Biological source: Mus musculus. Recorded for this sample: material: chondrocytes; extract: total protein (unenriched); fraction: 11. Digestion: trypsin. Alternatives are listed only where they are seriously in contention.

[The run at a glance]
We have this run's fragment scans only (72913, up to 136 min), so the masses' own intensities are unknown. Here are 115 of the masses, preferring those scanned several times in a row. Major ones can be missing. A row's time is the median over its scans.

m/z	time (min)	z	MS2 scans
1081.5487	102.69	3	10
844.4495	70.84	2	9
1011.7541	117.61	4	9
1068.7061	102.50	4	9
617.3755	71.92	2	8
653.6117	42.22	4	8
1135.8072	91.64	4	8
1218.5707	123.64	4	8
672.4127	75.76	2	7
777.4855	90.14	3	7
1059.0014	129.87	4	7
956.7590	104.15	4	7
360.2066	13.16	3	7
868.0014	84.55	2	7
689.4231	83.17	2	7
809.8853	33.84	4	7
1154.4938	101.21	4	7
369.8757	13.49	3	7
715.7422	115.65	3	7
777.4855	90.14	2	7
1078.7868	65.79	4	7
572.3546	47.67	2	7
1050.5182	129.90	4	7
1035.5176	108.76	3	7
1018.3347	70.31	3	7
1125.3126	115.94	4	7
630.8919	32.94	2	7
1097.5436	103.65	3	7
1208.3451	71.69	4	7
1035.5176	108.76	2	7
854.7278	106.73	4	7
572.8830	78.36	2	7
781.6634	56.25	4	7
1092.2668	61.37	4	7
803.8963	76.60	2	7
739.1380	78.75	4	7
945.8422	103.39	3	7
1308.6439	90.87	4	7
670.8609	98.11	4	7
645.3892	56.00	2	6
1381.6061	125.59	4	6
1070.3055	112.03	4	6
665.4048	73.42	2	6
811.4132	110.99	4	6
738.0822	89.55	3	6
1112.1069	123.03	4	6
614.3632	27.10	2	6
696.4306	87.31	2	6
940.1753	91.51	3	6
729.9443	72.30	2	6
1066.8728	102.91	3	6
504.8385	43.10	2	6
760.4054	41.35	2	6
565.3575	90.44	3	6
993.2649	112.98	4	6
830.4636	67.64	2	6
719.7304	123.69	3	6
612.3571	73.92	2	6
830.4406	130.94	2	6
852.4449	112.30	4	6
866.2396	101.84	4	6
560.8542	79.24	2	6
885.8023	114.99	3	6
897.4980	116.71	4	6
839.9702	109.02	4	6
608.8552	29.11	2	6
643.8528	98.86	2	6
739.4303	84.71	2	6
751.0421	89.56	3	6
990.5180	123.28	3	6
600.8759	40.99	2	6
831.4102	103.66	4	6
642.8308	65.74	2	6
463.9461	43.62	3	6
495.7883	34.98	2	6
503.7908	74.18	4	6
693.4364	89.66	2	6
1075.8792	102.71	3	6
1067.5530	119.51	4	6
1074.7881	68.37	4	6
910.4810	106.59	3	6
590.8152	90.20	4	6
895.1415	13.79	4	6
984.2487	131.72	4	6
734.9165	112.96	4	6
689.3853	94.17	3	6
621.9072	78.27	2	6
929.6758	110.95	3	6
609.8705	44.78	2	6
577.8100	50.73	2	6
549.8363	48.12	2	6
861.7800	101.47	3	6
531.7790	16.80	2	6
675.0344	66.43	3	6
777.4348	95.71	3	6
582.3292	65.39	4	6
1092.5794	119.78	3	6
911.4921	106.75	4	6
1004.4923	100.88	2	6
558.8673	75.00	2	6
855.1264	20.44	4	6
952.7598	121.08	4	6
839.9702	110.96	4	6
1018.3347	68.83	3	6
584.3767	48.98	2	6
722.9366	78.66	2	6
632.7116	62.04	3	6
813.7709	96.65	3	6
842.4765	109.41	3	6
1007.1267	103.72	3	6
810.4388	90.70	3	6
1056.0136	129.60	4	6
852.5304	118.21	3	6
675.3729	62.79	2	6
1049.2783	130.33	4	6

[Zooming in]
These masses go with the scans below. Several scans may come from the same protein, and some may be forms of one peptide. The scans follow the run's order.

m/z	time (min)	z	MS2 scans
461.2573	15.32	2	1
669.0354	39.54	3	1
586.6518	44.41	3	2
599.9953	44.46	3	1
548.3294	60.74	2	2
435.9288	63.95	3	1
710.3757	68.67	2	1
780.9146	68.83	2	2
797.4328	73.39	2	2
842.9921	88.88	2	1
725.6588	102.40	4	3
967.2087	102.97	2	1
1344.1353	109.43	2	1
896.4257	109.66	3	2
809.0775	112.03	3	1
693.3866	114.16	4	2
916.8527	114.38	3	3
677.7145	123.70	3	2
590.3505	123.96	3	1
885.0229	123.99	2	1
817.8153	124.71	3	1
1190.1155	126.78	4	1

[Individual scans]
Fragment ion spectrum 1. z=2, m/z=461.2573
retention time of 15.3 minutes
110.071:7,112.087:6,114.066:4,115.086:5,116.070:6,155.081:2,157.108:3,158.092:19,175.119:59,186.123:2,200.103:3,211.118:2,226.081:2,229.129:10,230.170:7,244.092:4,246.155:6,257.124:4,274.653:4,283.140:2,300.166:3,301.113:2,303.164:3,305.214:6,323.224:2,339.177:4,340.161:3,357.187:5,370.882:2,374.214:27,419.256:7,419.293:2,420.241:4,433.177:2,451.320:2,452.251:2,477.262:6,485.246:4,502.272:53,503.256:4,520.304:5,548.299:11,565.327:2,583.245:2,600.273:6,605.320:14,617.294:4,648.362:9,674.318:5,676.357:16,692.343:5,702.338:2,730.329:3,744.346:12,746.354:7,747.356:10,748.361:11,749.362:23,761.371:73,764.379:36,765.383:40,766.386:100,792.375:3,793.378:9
Peptide call: (+304.21)-GGEGAAR
Assignment confidence: 20%
Other possibilities: (+304.21)-GEGGAAR, 10%
The peaks leave doubt about the order of one residue pair.
Identified fragments for the first candidate: 112.087 is imm. R-NH3, 157.108 is y1-H2O, 158.092 is y1-NH3, 175.119 is y1, 200.103 is internal GAA, 226.081 is internal GEG-H2O, 229.129 is y2-NH3, 244.092 is internal GEG, 246.155 is y2, 300.166 is y3-NH3, 305.214 is whole tag, 357.187 is y4-NH3, 374.214 is y4, 419.256 is b2, 452.251 is prec-H2O++, 485.246 is y5-H2O, 503.256 is y5, 520.304 is a3, 548.299 is b3, 605.320 is b4, 648.362 is a5, 676.357 is b5

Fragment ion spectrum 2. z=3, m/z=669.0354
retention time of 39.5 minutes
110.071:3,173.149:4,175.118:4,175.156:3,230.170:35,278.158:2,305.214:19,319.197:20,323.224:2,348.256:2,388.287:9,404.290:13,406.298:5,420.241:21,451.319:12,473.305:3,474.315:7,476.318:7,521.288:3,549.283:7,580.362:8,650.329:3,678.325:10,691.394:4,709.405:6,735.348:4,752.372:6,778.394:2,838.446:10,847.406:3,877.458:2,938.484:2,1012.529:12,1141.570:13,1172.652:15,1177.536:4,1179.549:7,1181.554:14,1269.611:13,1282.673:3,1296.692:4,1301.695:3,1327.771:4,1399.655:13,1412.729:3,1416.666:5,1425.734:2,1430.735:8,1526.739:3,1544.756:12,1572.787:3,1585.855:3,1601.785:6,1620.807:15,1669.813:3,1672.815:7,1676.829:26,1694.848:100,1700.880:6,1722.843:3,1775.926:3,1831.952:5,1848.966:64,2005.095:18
Peptide call: (+304.21)-DEEGK(+304.21)EEEK(+304.21)
Assignment confidence: 99%
Other possibilities: none found
Identified fragments: 305.214 is whole tag, 420.241 is b1, 451.319 is y1, 521.288 is a2, 549.283 is b2, 580.362 is y2, 650.329 is a3, 678.325 is b3, 691.394 is y3-H2O, 709.405 is y3, 735.348 is b4, 838.446 is y4, 1296.692 is b6, 1327.771 is y6, 1425.734 is b7, 1585.855 is y8, 2005.095 is prec

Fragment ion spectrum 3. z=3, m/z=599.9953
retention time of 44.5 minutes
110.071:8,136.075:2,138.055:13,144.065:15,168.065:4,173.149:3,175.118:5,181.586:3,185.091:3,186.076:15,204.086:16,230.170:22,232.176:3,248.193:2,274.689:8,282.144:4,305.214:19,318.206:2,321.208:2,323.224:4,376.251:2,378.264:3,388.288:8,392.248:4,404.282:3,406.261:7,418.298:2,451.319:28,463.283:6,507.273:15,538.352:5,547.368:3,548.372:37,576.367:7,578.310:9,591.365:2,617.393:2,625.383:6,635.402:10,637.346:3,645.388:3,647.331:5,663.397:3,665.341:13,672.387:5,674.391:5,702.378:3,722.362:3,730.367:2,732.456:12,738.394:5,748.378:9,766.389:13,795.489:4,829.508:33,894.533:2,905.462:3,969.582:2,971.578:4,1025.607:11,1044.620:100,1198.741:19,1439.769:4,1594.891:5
Peptide call: (+304.21)-SDASTPPSPK(+304.21) plus O-linked sugar of composition HexNAc1 (+203.079 Da), site not determined
Assignment confidence: 90%
Other possibilities: none found
Identified fragments: 138.055 is HexNAc fragment oxonium, 144.065 is HexNAc fragment oxonium, 168.065 is HexNAc-2H2O oxonium, 185.091 is internal PS, 186.076 is HexNAc-H2O oxonium, 204.086 is HexNAc oxonium, 274.689 is y2++, 282.144 is internal PPS, 305.214 is whole tag, 318.206 is y3++, 392.248 is b1, 451.319 is y1, 507.273 is b2, 548.372 is y2, 578.310 is b3, 617.393 is y3-H2O, 635.402 is y3, 637.346 is a4, 647.331 is b4-H2O, 665.341 is b4, 732.456 is y4, 738.394 is a5, 748.378 is b5-H2O, 766.389 is b5, 829.508 is y5, 1594.891 is Y0

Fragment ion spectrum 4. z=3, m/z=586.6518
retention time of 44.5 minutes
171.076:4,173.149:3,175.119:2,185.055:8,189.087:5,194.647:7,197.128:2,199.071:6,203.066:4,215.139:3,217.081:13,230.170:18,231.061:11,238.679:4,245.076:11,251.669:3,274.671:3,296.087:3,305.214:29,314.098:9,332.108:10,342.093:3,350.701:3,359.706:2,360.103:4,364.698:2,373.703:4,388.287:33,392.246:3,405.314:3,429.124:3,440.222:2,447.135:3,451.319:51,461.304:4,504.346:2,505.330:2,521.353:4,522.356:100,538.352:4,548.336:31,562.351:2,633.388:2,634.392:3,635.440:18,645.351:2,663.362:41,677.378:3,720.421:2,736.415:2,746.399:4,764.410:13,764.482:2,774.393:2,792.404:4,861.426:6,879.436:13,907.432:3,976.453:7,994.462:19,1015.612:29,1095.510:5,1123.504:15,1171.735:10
Peptide call: K(+304.21)DDTDDEIAK(+304.21)
Assignment confidence: 98%
Other possibilities: none found
Identified fragments: 189.087 is internal DT-CO, 199.071 is internal DT-H2O, 203.066 is internal DD-CO, 217.081 is internal DT, 231.061 is internal DD, 245.076 is internal DE, 274.671 is b2++, 305.214 is whole tag, 314.098 is internal DDT-H2O, 332.108 is internal DDT, 342.093 is internal DDE-H2O, 360.103 is internal DDE, 373.703 is b4-H2O++, 405.314 is a1, 440.222 is b5++, 447.135 is internal DDTD, 451.319 is y1, 504.346 is y2-H2O, 505.330 is y2-NH3, 522.356 is y2, 548.336 is b2, 635.440 is y3, 645.351 is b3-H2O, 663.362 is b3, 736.415 is a4, 746.399 is b4-H2O, 764.410 is b4, 764.482 is y4, 861.426 is b5-H2O, 879.436 is b5, 976.453 is b6-H2O, 994.462 is b6, 1095.510 is a7, 1123.504 is b7

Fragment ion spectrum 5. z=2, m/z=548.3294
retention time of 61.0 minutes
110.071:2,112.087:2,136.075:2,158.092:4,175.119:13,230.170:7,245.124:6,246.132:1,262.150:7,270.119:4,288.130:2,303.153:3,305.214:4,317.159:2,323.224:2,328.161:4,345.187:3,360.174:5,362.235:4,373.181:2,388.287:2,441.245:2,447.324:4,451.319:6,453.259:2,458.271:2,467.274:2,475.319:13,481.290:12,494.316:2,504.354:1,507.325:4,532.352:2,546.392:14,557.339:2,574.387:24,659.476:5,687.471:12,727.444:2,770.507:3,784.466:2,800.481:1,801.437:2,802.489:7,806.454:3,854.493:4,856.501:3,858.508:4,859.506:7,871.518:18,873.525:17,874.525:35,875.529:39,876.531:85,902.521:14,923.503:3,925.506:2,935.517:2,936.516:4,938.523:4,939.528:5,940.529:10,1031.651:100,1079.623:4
Peptide call: (+304.21)-GLVLM(+15.99)SR
Assignment confidence: 99%
Other possibilities: none found
Identified fragments: 112.087 is imm. R-NH3, 158.092 is y1-NH3, 175.119 is y1, 245.124 is y2-NH3, 262.150 is y2, 305.214 is whole tag, 345.187 is y3-CH4SO, 362.235 is b1, 447.324 is a2, 458.271 is y4-CH4SO, 475.319 is b2, 546.392 is a3, 557.339 is y5-CH4SO, 574.387 is b3, 659.476 is a4, 687.471 is b4, 770.507 is b5-CH4SO

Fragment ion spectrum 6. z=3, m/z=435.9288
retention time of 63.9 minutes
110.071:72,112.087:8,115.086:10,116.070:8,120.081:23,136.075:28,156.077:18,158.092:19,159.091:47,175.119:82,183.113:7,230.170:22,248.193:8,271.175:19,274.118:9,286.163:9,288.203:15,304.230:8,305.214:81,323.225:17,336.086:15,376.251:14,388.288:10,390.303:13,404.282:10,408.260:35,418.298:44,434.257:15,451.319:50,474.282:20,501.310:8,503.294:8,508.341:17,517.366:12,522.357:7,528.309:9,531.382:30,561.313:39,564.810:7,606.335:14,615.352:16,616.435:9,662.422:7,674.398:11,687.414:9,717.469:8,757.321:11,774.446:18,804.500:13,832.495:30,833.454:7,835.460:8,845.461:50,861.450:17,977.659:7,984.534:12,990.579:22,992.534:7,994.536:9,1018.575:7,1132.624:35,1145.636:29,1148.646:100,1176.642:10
Peptide call: (+304.21)-RGNLSWLR
Assignment confidence: 99%
Other possibilities: none found
Identified fragments: 112.087 is imm. R-NH3, 158.092 is y1-NH3, 159.091 is imm. W, 175.119 is y1, 271.175 is y2-NH3, 288.203 is y2, 305.214 is whole tag, 474.282 is y3, 501.310 is b2-NH3, 561.313 is y4, 615.352 is b3-NH3, 674.398 is y5, 804.500 is a5, 832.495 is b5, 845.461 is y7, 990.579 is a6, 1018.575 is b6

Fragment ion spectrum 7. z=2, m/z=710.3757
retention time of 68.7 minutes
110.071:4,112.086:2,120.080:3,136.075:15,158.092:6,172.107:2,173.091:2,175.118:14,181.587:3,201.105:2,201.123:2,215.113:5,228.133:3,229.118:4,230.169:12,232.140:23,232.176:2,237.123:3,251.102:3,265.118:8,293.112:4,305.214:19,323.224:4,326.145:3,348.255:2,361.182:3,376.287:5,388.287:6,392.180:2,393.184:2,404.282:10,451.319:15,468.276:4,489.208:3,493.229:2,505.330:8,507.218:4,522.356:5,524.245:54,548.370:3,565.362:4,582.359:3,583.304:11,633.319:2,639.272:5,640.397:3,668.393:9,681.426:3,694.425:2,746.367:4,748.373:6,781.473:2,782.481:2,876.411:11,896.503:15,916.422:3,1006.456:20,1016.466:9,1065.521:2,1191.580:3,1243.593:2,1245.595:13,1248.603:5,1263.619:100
Peptide call: (+304.21)-VTYIDYEGR
Assignment confidence: 99%
Other possibilities: none found
Identified fragments: 112.086 is imm. R-NH3, 136.075 is imm. Y, 158.092 is y1-NH3, 175.118 is y1, 215.113 is y2-NH3, 232.140 is y2, 305.214 is whole tag, 361.182 is y3, 376.287 is a1, 392.180 is internal YID, 404.282 is b1, 493.229 is internal TYID, 505.330 is b2, 507.218 is y4-NH3, 524.245 is y4, 639.272 is y5, 640.397 is a3, 668.393 is b3, 781.473 is b4, 896.503 is b5, 1016.466 is y8

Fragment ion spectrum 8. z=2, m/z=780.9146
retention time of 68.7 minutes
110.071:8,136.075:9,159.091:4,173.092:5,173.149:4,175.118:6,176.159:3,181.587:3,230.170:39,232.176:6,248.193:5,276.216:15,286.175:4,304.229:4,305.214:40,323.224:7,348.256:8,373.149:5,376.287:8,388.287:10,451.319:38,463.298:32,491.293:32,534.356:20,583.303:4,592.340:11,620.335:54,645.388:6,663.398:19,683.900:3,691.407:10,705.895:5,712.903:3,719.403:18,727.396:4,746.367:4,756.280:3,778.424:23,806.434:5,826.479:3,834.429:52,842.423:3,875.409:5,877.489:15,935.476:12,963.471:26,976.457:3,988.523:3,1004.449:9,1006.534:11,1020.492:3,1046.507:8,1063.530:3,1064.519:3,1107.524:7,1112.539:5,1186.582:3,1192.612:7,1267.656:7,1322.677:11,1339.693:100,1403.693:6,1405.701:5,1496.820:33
Peptide call: (+304.21)-WEVDEM(+15.99)K(+304.21)
Assignment confidence: 99%
Other possibilities: none found
Identified fragments: 159.091 is imm. W, 305.214 is whole tag, 451.319 is y1, 463.298 is a1, 491.293 is b1, 534.356 is y2-CH4SO, 592.340 is a2, 620.335 is b2, 663.398 is y3-CH4SO, 691.407 is a3, 719.403 is b3, 727.396 is y3, 778.424 is y4-CH4SO, 806.434 is a4, 834.429 is b4, 842.423 is y4, 877.489 is y5-CH4SO, 935.476 is a5, 963.471 is b5, 1006.534 is y6-CH4SO, 1046.507 is b6-CH4SO

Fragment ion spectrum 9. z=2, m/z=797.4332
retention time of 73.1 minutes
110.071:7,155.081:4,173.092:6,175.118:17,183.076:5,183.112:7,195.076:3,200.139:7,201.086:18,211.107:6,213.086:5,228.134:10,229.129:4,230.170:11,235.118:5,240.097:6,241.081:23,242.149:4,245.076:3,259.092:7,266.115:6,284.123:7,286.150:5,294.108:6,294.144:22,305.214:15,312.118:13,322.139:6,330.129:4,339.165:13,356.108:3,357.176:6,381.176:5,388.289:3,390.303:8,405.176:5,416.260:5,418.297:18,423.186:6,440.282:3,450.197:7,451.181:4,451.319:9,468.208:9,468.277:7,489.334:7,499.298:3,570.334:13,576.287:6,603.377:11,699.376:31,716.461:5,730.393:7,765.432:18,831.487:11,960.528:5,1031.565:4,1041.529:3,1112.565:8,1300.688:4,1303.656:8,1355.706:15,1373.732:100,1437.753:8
Peptide call: (+304.21)-LANIDEAM(+15.99)LQR
Assignment confidence: 99%
Other possibilities: none found
Identified fragments: 175.118 is y1, 286.150 is y2-NH3, 305.214 is whole tag, 390.303 is a1, 416.260 is y3, 418.297 is b1, 489.334 is b2, 499.298 is y4-CH4SO, 570.334 is y5-CH4SO, 603.377 is b3, 699.376 is y6-CH4SO, 716.461 is b4, 765.432 is prec-CH4SO++, 831.487 is b5, 960.528 is b6, 1031.565 is b7, 1041.529 is y9-CH4SO, 1112.565 is y10-CH4SO

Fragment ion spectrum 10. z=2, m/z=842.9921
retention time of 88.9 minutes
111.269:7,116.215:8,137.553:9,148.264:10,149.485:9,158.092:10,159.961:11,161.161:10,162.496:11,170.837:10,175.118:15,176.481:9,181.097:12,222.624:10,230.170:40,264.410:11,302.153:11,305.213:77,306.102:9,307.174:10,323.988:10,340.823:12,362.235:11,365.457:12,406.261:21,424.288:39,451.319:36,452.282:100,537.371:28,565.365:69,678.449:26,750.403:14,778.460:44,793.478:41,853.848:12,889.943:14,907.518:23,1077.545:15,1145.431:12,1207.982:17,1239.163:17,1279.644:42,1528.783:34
Peptide call: (+304.21)-FLIDNPTEK(+304.21)
Assignment confidence: 98%
Other possibilities: none found
Identified fragments: 305.213 is whole tag, 424.288 is a1, 451.319 is y1, 452.282 is b1, 537.371 is a2, 565.365 is b2, 678.449 is b3, 778.460 is y4, 793.478 is b4, 907.518 is b5

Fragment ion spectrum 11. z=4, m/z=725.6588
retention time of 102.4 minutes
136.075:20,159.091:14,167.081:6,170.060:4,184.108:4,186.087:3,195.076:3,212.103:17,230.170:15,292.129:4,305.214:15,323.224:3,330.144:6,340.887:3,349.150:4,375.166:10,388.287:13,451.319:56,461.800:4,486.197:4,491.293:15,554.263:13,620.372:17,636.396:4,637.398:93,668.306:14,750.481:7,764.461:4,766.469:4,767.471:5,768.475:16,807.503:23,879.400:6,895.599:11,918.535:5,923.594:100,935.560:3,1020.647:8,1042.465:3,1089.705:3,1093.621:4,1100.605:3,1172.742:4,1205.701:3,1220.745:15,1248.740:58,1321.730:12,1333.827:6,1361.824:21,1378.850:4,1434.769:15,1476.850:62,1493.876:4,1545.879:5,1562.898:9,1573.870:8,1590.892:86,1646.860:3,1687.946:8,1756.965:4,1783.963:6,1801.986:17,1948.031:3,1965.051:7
Peptide call: (+304.21)-WK(+304.21)PPMIDNPNYQGIWK(+304.21)
Assignment confidence: 99%
Other possibilities: none found
Identified fragments: 136.075 is imm. Y, 159.091 is imm. W, 184.108 is internal NP-CO, 186.087 is internal QG, 212.103 is internal NP, 292.129 is internal YQ, 305.214 is whole tag, 349.150 is internal YQG, 375.166 is internal PNY, 451.319 is y1, 491.293 is b1, 554.263 is internal PPMID, 620.372 is y2-NH3, 637.398 is y2, 668.306 is internal PPMIDN, 750.481 is y3, 807.503 is y4, 895.599 is a2, 918.535 is y5-NH3, 923.594 is b2, 935.560 is y5, 1020.647 is b3, 1220.745 is a5, 1248.740 is b5, 1333.827 is a6, 1361.824 is b6, 1476.850 is b7, 1562.898 is a8, 1573.870 is b8-NH3, 1590.892 is b8, 1687.946 is b9, 1783.963 is b10-H2O, 1801.986 is b10, 1948.031 is b11-NH3, 1965.051 is b11

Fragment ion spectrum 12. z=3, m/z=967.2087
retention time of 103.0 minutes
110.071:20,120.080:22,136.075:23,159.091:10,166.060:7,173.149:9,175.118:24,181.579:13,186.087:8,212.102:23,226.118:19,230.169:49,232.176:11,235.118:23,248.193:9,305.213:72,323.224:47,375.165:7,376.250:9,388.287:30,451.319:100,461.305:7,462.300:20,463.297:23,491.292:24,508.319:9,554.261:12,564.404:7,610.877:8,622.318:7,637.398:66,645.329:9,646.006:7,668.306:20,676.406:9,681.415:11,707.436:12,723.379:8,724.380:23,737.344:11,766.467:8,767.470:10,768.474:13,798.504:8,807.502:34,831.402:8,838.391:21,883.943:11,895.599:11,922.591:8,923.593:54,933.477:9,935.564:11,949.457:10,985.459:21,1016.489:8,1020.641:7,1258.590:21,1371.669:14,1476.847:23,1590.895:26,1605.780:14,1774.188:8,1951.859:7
Same neutral mass as scan 11, at another charge. Shared peaks include scan 11's b2, b3, b7, b8, y1, y2, y4 and y5.
Peptide call: (+304.21)-WK(+304.21)PPMIDNPNYQGIWK(+304.21)
Assignment confidence: 99%
Other possibilities: none found
Identified fragments: 136.075 is imm. Y, 159.091 is imm. W, 305.213 is whole tag, 375.165 is internal PNY, 451.319 is y1, 462.300 is b2++, 463.297 is a1, 491.292 is b1, 554.261 is internal PPMID, 637.398 is y2, 668.306 is internal PPMIDN, 681.415 is b6++, 807.502 is y4, 895.599 is a2, 923.593 is b2, 935.564 is y5, 1020.641 is b3, 1476.847 is b7, 1590.895 is b8

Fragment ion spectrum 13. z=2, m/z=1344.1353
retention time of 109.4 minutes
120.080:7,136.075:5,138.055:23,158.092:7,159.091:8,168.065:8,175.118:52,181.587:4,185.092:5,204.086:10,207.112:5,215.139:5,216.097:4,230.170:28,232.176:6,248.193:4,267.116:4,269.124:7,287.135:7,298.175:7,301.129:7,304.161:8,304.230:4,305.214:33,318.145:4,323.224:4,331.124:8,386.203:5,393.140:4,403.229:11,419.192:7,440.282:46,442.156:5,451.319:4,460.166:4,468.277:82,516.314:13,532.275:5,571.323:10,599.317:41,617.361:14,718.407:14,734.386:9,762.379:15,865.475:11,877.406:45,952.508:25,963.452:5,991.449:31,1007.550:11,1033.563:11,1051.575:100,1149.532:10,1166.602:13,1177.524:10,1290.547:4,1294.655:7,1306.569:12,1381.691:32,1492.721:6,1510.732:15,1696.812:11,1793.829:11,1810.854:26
Peptide call: (+304.21)-YMYDNWESQDVSFTTLVER
Assignment confidence: 99%
Other possibilities: none found
Identified fragments: 120.080 is imm. F, 136.075 is imm. Y, 158.092 is y1-NH3, 159.091 is imm. W, 175.118 is y1, 215.139 is internal TL, 216.097 is internal SQ, 287.135 is y2-NH3, 301.129 is internal NW, 304.161 is y2, 305.214 is whole tag, 331.124 is internal SQD, 386.203 is y3-NH3, 393.140 is internal YDN, 403.229 is y3, 440.282 is a1, 460.166 is internal ESQD, 468.277 is b1, 516.314 is y4, 571.323 is a2, 599.317 is b2, 617.361 is y5, 718.407 is y6, 734.386 is a3, 762.379 is b3, 865.475 is y7, 877.406 is b4, 952.508 is y8, 963.452 is y16++, 991.449 is b5, 1033.563 is y9-H2O, 1051.575 is y9, 1149.532 is a6, 1166.602 is y10, 1177.524 is b6, 1294.655 is y11, 1306.569 is b7, 1381.691 is y12, 1492.721 is y13-H2O, 1510.732 is y13, 1696.812 is y14, 1793.829 is y15-NH3, 1810.854 is y15

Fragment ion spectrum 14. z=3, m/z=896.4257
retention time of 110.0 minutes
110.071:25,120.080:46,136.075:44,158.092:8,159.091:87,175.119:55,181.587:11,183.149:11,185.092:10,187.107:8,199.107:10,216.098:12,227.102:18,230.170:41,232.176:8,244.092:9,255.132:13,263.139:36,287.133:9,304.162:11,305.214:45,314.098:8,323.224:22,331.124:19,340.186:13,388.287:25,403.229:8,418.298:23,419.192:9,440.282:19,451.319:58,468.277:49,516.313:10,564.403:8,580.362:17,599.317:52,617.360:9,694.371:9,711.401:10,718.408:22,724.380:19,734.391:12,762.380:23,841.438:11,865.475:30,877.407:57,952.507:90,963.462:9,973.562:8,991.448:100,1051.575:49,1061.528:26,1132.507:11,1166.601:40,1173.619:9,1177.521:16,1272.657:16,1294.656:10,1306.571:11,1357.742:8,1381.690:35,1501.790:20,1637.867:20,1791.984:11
The same neutral mass as scan 13, at another charge. Recurring here: that scan's y5, y6, y7, y8, y9, y10, y11 and y12.
Peptide call: (+304.21)-YMYDNWESQDVSFTTLVER
Assignment confidence: 99%
Other possibilities: none found
Identified fragments: 120.080 is imm. F, 136.075 is imm. Y, 158.092 is y1-NH3, 159.091 is imm. W, 175.119 is y1, 187.107 is internal VS, 216.098 is internal SQ, 244.092 is internal QD, 287.133 is y2-NH3, 304.162 is y2, 305.214 is whole tag, 331.124 is internal SQD, 403.229 is y3, 440.282 is a1, 468.277 is b1, 516.313 is y4, 599.317 is b2, 617.360 is y5, 718.408 is y6, 734.391 is a3, 762.380 is b3, 865.475 is y7, 877.407 is b4, 952.507 is y8, 991.448 is b5, 1051.575 is y9, 1166.601 is y10, 1177.521 is b6, 1294.656 is y11, 1306.571 is b7, 1381.690 is y12

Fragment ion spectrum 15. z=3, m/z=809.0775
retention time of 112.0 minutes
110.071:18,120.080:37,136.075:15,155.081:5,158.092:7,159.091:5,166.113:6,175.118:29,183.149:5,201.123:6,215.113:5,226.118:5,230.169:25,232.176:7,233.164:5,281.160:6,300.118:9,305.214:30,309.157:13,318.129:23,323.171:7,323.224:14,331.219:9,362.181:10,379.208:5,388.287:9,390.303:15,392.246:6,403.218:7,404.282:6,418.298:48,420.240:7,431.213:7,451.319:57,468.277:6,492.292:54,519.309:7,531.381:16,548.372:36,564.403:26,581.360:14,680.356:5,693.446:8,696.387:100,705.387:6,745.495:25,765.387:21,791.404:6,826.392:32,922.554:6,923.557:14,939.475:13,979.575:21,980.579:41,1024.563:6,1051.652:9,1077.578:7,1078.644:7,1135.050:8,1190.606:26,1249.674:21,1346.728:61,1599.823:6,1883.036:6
Peptide call: (+304.21)-SMTSDIFFDNFIISGDRR
Assignment confidence: 70%
Other possibilities: none found
Identified fragments: 120.080 is imm. F, 158.092 is y1-NH3, 166.113 is y2++, 175.118 is y1, 215.113 is y3-NH3++, 305.214 is whole tag, 331.219 is y2, 392.246 is b1, 791.404 is y13-H2O++, 826.392 is b5, 939.475 is b6, 1077.578 is y9, 1599.823 is y13

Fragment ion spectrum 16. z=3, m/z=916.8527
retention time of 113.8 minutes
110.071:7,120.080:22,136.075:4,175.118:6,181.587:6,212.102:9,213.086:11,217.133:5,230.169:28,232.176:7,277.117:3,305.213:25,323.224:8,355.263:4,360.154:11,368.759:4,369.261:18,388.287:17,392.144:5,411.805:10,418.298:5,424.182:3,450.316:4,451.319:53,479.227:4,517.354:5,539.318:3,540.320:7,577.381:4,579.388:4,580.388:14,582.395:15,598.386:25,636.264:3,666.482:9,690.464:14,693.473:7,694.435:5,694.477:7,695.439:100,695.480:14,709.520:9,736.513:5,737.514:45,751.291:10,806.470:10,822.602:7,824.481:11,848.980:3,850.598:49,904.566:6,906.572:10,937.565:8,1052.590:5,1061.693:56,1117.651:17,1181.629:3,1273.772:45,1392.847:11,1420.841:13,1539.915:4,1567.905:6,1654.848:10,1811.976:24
Peptide call: (+304.21)-K(+304.21)IPNPDFFEDLEPFK(+304.21)
Assignment confidence: 99%
Other possibilities: none found
Identified fragments: 120.080 is imm. F, 212.102 is internal PN, 213.086 is internal PD, 277.117 is internal FE, 305.213 is whole tag, 360.154 is internal PDF, 369.261 is b1++, 392.144 is internal FED, 424.182 is internal FFE, 451.319 is y1, 598.386 is y2, 636.264 is internal PDFFE, 695.439 is y3, 709.520 is a1, 737.514 is b1, 751.291 is internal PDFFED, 806.470 is y4-H2O, 822.602 is a2, 824.481 is y4, 848.980 is b9++, 850.598 is b2, 937.565 is y5, 1052.590 is y6, 1061.693 is b4, 1181.629 is y7, 1273.772 is b6, 1392.847 is a7, 1420.841 is b7, 1539.915 is a8, 1567.905 is b8, 1811.976 is b10

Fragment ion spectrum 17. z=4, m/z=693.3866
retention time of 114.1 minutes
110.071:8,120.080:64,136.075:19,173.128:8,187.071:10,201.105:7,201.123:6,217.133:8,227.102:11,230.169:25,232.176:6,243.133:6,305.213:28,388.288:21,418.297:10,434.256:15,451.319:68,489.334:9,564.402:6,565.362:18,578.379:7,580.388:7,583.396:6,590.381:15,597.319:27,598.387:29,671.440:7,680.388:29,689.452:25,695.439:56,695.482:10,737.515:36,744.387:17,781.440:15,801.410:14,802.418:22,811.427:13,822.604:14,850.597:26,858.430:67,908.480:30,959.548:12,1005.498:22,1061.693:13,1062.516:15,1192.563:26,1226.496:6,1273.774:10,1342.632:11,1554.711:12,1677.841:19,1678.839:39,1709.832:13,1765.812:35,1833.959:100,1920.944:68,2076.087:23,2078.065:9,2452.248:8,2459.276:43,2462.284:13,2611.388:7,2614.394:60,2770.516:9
Compared with scan 16, the neutral mass is about 21.98 Da heavier. Shared peaks include scan 16's b1, b2, b4, b6, y1, y2 and y3. Moved by the same mass: scan 16's b10 to 1833.959.
Peptide call: (+304.21)-K(+304.21)IPNPDFFEDLEPFK(+304.21) + a sodium ion in place of a proton (+21.982 Da) (site open)
Assignment confidence: 90%
Other possibilities: none found
Identified fragments: 120.080 is imm. F, 305.213 is whole tag, 451.319 is y1, 598.387 is y2, 695.439 is y3, 737.515 is b1, 822.604 is a2, 850.597 is b2, 908.480 is b10-H2O++, 1061.693 is b4, 1273.774 is b6, 1709.832 is y11, 1833.959 is b10, 2076.087 is b12, 2770.516 is prec

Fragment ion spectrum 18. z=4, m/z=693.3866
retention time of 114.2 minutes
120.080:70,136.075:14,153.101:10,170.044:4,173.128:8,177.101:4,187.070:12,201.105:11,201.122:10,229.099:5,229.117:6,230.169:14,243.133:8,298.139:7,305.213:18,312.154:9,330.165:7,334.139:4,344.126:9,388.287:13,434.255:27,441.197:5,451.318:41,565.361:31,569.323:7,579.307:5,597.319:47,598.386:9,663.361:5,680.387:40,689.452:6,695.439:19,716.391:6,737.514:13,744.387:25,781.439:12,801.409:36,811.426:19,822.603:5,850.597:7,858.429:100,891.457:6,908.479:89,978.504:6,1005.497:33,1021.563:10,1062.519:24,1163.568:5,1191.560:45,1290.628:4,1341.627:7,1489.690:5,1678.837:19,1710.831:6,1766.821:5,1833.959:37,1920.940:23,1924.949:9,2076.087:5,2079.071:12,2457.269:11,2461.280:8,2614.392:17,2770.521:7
Peptide call: (+304.21)-K(+304.21)IPNPDFFEDLEPFK(+304.21) with a sodium ion in place of a proton (+21.982 Da) (unlocalised)
Assignment confidence: 40%
Other possibilities: none found
Identified fragments: 120.080 is imm. F, 305.213 is whole tag, 451.318 is y1, 598.386 is y2, 695.439 is y3, 737.514 is b1, 822.603 is a2, 850.597 is b2, 908.479 is b10-H2O++, 1833.959 is b10, 1920.940 is y13, 2076.087 is b12, 2770.521 is prec

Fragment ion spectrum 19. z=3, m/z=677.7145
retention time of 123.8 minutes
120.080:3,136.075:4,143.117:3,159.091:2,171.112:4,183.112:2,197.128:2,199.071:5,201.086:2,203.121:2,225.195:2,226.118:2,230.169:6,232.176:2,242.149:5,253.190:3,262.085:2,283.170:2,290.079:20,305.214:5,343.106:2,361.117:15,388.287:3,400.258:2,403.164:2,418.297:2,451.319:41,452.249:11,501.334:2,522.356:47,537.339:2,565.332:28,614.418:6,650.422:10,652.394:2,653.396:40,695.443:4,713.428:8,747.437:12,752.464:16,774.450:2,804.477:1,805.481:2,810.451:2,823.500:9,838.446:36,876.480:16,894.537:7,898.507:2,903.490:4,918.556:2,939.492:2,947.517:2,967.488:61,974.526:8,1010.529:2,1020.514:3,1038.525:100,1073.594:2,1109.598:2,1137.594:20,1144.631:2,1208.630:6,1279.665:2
Peptide call: (+304.21)-M(+15.99)LLC(+57.02)EAVAAVMAK(+304.21)
Assignment confidence: 99%
Other possibilities: none found
Identified fragments: 143.117 is internal AV-CO, 171.112 is internal AV, 201.086 is internal EA, 242.149 is internal AVA, 262.085 is internal C(+57.02)E-CO, 290.079 is internal C(+57.02)E, 305.214 is whole tag, 343.106 is internal C(+57.02)EA-H2O, 361.117 is internal C(+57.02)EA, 403.164 is internal LC(+57.02)E, 451.319 is y1, 452.249 is b1, 501.334 is b2-CH4SO, 522.356 is y2, 537.339 is a2, 565.332 is b2, 614.418 is b3-CH4SO, 650.422 is a3, 653.396 is y3, 752.464 is y4, 774.450 is b4-CH4SO, 810.451 is a4, 823.500 is y5, 838.446 is b4, 894.537 is y6, 903.490 is b5-CH4SO, 939.492 is a5, 967.488 is b5, 974.526 is b6-CH4SO, 1010.529 is a6, 1020.514 is b6-H2O, 1038.525 is b6, 1073.594 is b7-CH4SO, 1109.598 is a7, 1137.594 is b7, 1144.631 is b8-CH4SO, 1208.630 is b8, 1279.665 is b9

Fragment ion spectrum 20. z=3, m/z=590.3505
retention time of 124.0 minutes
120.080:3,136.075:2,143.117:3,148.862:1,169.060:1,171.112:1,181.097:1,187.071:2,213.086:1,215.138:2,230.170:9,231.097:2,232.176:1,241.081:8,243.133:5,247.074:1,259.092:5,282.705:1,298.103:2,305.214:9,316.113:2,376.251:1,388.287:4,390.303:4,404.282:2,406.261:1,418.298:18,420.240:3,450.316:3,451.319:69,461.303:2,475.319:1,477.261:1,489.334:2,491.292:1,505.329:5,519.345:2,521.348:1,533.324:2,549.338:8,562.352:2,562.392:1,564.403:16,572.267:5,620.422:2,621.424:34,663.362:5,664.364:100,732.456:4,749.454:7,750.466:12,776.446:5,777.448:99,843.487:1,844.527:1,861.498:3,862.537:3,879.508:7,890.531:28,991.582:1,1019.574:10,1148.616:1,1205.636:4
Peptide call: (+304.21)-LMDLLEEGLK(+304.21)
Assignment confidence: 99%
Other possibilities: none found
Identified fragments: 143.117 is internal GL-CO, 169.060 is internal EG-H2O, 171.112 is internal GL, 187.071 is internal EG, 215.138 is internal LE-CO, 231.097 is internal EE-CO, 241.081 is internal EE-H2O, 243.133 is internal LE, 247.074 is internal MD, 259.092 is internal EE, 282.705 is y2++, 298.103 is internal EEG-H2O, 305.214 is whole tag, 316.113 is internal EEG, 390.303 is a1, 418.298 is b1, 451.319 is y1, 521.348 is a2, 549.338 is b2, 564.403 is y2, 621.424 is y3, 664.364 is b3, 732.456 is y4-H2O, 749.454 is a4, 750.466 is y4, 777.448 is b4, 861.498 is y5-H2O, 862.537 is a5, 879.508 is y5, 890.531 is b5, 991.582 is a6, 1019.574 is b6, 1148.616 is b7, 1205.636 is b8

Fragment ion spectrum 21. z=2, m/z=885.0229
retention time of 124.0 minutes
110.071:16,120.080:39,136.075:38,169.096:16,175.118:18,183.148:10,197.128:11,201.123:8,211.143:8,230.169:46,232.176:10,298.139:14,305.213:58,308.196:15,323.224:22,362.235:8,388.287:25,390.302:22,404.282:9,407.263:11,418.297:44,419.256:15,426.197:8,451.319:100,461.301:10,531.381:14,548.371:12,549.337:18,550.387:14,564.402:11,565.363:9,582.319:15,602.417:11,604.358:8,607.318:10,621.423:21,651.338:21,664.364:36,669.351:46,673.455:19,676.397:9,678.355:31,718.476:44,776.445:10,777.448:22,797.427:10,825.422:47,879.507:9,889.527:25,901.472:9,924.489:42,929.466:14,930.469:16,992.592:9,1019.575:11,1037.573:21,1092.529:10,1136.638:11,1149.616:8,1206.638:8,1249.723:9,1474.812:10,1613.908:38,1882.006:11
The same neutral mass as scan 20, at another charge and at about the same time. Shared peaks include that scan's b2, b3, b4, b6, y1, y2, y3 and y5.
Peptide call: (+304.21)-LMDLLEEGLK(+304.21)
Assignment confidence: 99%
Other possibilities: none found
Identified fragments: 305.213 is whole tag, 390.302 is a1, 418.297 is b1, 451.319 is y1, 549.337 is b2, 564.402 is y2, 621.423 is y3, 664.364 is b3, 777.448 is b4, 879.507 is y5, 992.592 is y6, 1019.575 is b6

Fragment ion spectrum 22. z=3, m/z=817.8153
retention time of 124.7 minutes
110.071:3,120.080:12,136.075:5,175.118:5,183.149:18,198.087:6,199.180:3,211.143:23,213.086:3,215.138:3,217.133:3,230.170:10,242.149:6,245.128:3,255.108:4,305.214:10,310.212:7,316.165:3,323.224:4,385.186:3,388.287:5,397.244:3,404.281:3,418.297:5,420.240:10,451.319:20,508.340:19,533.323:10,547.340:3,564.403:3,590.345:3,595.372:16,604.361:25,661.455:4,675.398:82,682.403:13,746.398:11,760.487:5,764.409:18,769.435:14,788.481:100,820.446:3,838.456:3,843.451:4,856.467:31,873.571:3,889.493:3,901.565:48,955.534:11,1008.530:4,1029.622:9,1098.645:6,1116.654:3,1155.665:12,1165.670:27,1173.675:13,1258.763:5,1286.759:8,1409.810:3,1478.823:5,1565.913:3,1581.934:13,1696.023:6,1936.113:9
Peptide call: (+304.21)-DLAALLQSGLPLVSSSSGK(+304.21)
Assignment confidence: 99%
Other possibilities: none found
Identified fragments: 183.149 is internal LP-CO, 211.143 is internal LP, 242.149 is internal LQ, 305.214 is whole tag, 310.212 is internal PLV, 397.244 is internal PLVS, 420.240 is b1, 451.319 is y1, 508.340 is y2, 533.323 is b2, 595.372 is y3, 604.361 is b3, 675.398 is b4, 682.403 is y4, 760.487 is a5, 769.435 is y5, 788.481 is b5, 838.456 is y6-H2O, 856.467 is y6, 873.571 is a6, 901.565 is b6, 955.534 is y7, 1029.622 is b7, 1098.645 is b8-H2O, 1116.654 is b8, 1155.665 is b9-H2O, 1165.670 is y9, 1173.675 is b9, 1258.763 is a10, 1286.759 is b10

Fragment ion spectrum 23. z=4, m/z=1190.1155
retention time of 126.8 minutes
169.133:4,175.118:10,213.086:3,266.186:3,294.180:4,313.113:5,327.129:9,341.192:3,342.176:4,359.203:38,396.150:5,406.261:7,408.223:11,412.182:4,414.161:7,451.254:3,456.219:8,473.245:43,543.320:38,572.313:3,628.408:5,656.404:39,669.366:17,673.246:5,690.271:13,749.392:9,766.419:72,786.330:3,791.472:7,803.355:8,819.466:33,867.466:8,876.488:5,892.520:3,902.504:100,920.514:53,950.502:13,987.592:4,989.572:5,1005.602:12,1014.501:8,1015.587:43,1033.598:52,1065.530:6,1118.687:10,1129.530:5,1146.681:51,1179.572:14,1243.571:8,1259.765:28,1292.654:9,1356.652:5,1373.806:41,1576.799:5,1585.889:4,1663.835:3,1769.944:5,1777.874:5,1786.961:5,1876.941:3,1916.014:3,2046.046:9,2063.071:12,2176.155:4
Peptide call: (+304.21)-THLYTLILNPDNSFEILVDQSVVNSGNLLNDM(+15.99)TPPVNPSR
Assignment confidence: 99%
Other possibilities: none found
Identified fragments: 175.118 is y1, 213.086 is internal PD, 294.180 is internal PPV, 327.129 is internal NPD, 341.192 is y3-H2O, 342.176 is y3-NH3, 359.203 is y3, 406.261 is b1, 408.223 is internal PPVN, 414.161 is internal PDNS, 456.219 is y4-NH3, 473.245 is y4, 543.320 is b2, 572.313 is y5, 628.408 is a3, 656.404 is b3, 669.366 is y6, 690.271 is internal PDNSFE, 749.392 is y7-NH3, 766.419 is y7, 791.472 is a4, 819.466 is b4, 867.466 is y8, 892.520 is a5, 902.504 is b5-H2O, 920.514 is b5, 950.502 is y9-CH4SO, 1005.602 is a6, 1014.501 is y9, 1015.587 is b6-H2O, 1033.598 is b6, 1065.530 is y10-CH4SO, 1118.687 is a7, 1129.530 is y10, 1146.681 is b7, 1179.572 is y11-CH4SO, 1243.571 is y11, 1259.765 is b8, 1292.654 is y12-CH4SO, 1356.652 is y12, 1373.806 is b9, 1576.799 is y15-CH4SO, 1585.889 is b11, 1663.835 is y16-CH4SO, 1769.944 is b13-NH3, 1777.874 is y17-CH4SO, 1786.961 is b13, 1876.941 is y18-CH4SO, 1916.014 is b14-H2O, 2046.046 is b15-NH3, 2063.071 is b15, 2176.155 is b16

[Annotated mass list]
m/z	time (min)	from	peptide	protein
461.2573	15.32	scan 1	(+304.21)-GGEGAAR (only a guess)	-
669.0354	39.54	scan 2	(+304.21)-DEEGK(+304.21)EEEK(+304.21)	Canx
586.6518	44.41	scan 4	K(+304.21)DDTDDEIAK(+304.21)	Canx
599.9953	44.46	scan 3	(+304.21)-SDASTPPSPK(+304.21) + O-linked sugar of composition HexNAc1 (+203.079 Da) (site open)	Canx
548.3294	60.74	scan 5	(+304.21)-GLVLM(+15.99)SR	Canx
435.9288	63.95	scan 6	(+304.21)-RGNLSWLR	Ostf1
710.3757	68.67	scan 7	(+304.21)-VTYIDYEGR	Cpsf2
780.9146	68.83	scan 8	(+304.21)-WEVDEM(+15.99)K(+304.21)	Canx
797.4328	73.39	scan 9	(+304.21)-LANIDEAM(+15.99)LQR	Rars1
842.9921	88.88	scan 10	(+304.21)-FLIDNPTEK(+304.21)	Cpsf2
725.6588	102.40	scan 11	(+304.21)-WK(+304.21)PPMIDNPNYQGIWK(+304.21)	Canx
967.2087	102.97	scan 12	(+304.21)-WK(+304.21)PPMIDNPNYQGIWK(+304.21)	Canx
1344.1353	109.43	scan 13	(+304.21)-YMYDNWESQDVSFTTLVER	Gfpt1
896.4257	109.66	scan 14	(+304.21)-YMYDNWESQDVSFTTLVER	Gfpt1
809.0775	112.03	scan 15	(+304.21)-SMTSDIFFDNFIISGDRR (uncertain)	Canx, if the peptide is right
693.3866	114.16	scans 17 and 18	(+304.21)-K(+304.21)IPNPDFFEDLEPFK(+304.21) + a sodium ion in place of a proton (+21.982 Da) (site open)	Canx
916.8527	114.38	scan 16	(+304.21)-K(+304.21)IPNPDFFEDLEPFK(+304.21)	Canx
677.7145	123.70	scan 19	(+304.21)-M(+15.99)LLC(+57.02)EAVAAVMAK(+304.21)	Rars1
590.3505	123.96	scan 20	(+304.21)-LMDLLEEGLK(+304.21)	Rars1
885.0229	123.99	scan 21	(+304.21)-LMDLLEEGLK(+304.21)	Rars1
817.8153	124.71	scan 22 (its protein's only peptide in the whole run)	(+304.21)-DLAALLQSGLPLVSSSSGK(+304.21)	Apaf1 (rests on one peptide)
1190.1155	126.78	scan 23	(+304.21)-THLYTLILNPDNSFEILVDQSVVNSGNLLNDM(+15.99)TPPVNPSR	Canx

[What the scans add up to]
- Scans 2, 3, 4, 5, 8, 11, 12, 16, 17 and 23: 8 peptides of Calnexin (Canx, P35564). These scans cover residues 49-58, 91-100, 105-111, 120-126, 236-275, 384-399, 402-416 and 527-535 of its 591 residues. Scans 15 and 18 may belong here too.
- Scans 7 and 10: 2 peptides of Cleavage and polyadenylation specificity factor subunit 2 (Cpsf2, O35218). These scans cover residues 367-375 and 535-543 of its 782 residues.
- Scans 9, 19, 20 and 21: 3 peptides of Arginine--tRNA ligase, cytoplasmic (Rars1, Q9D0I9). These scans cover residues 462-471, 547-557 and 635-647 of its 660 residues.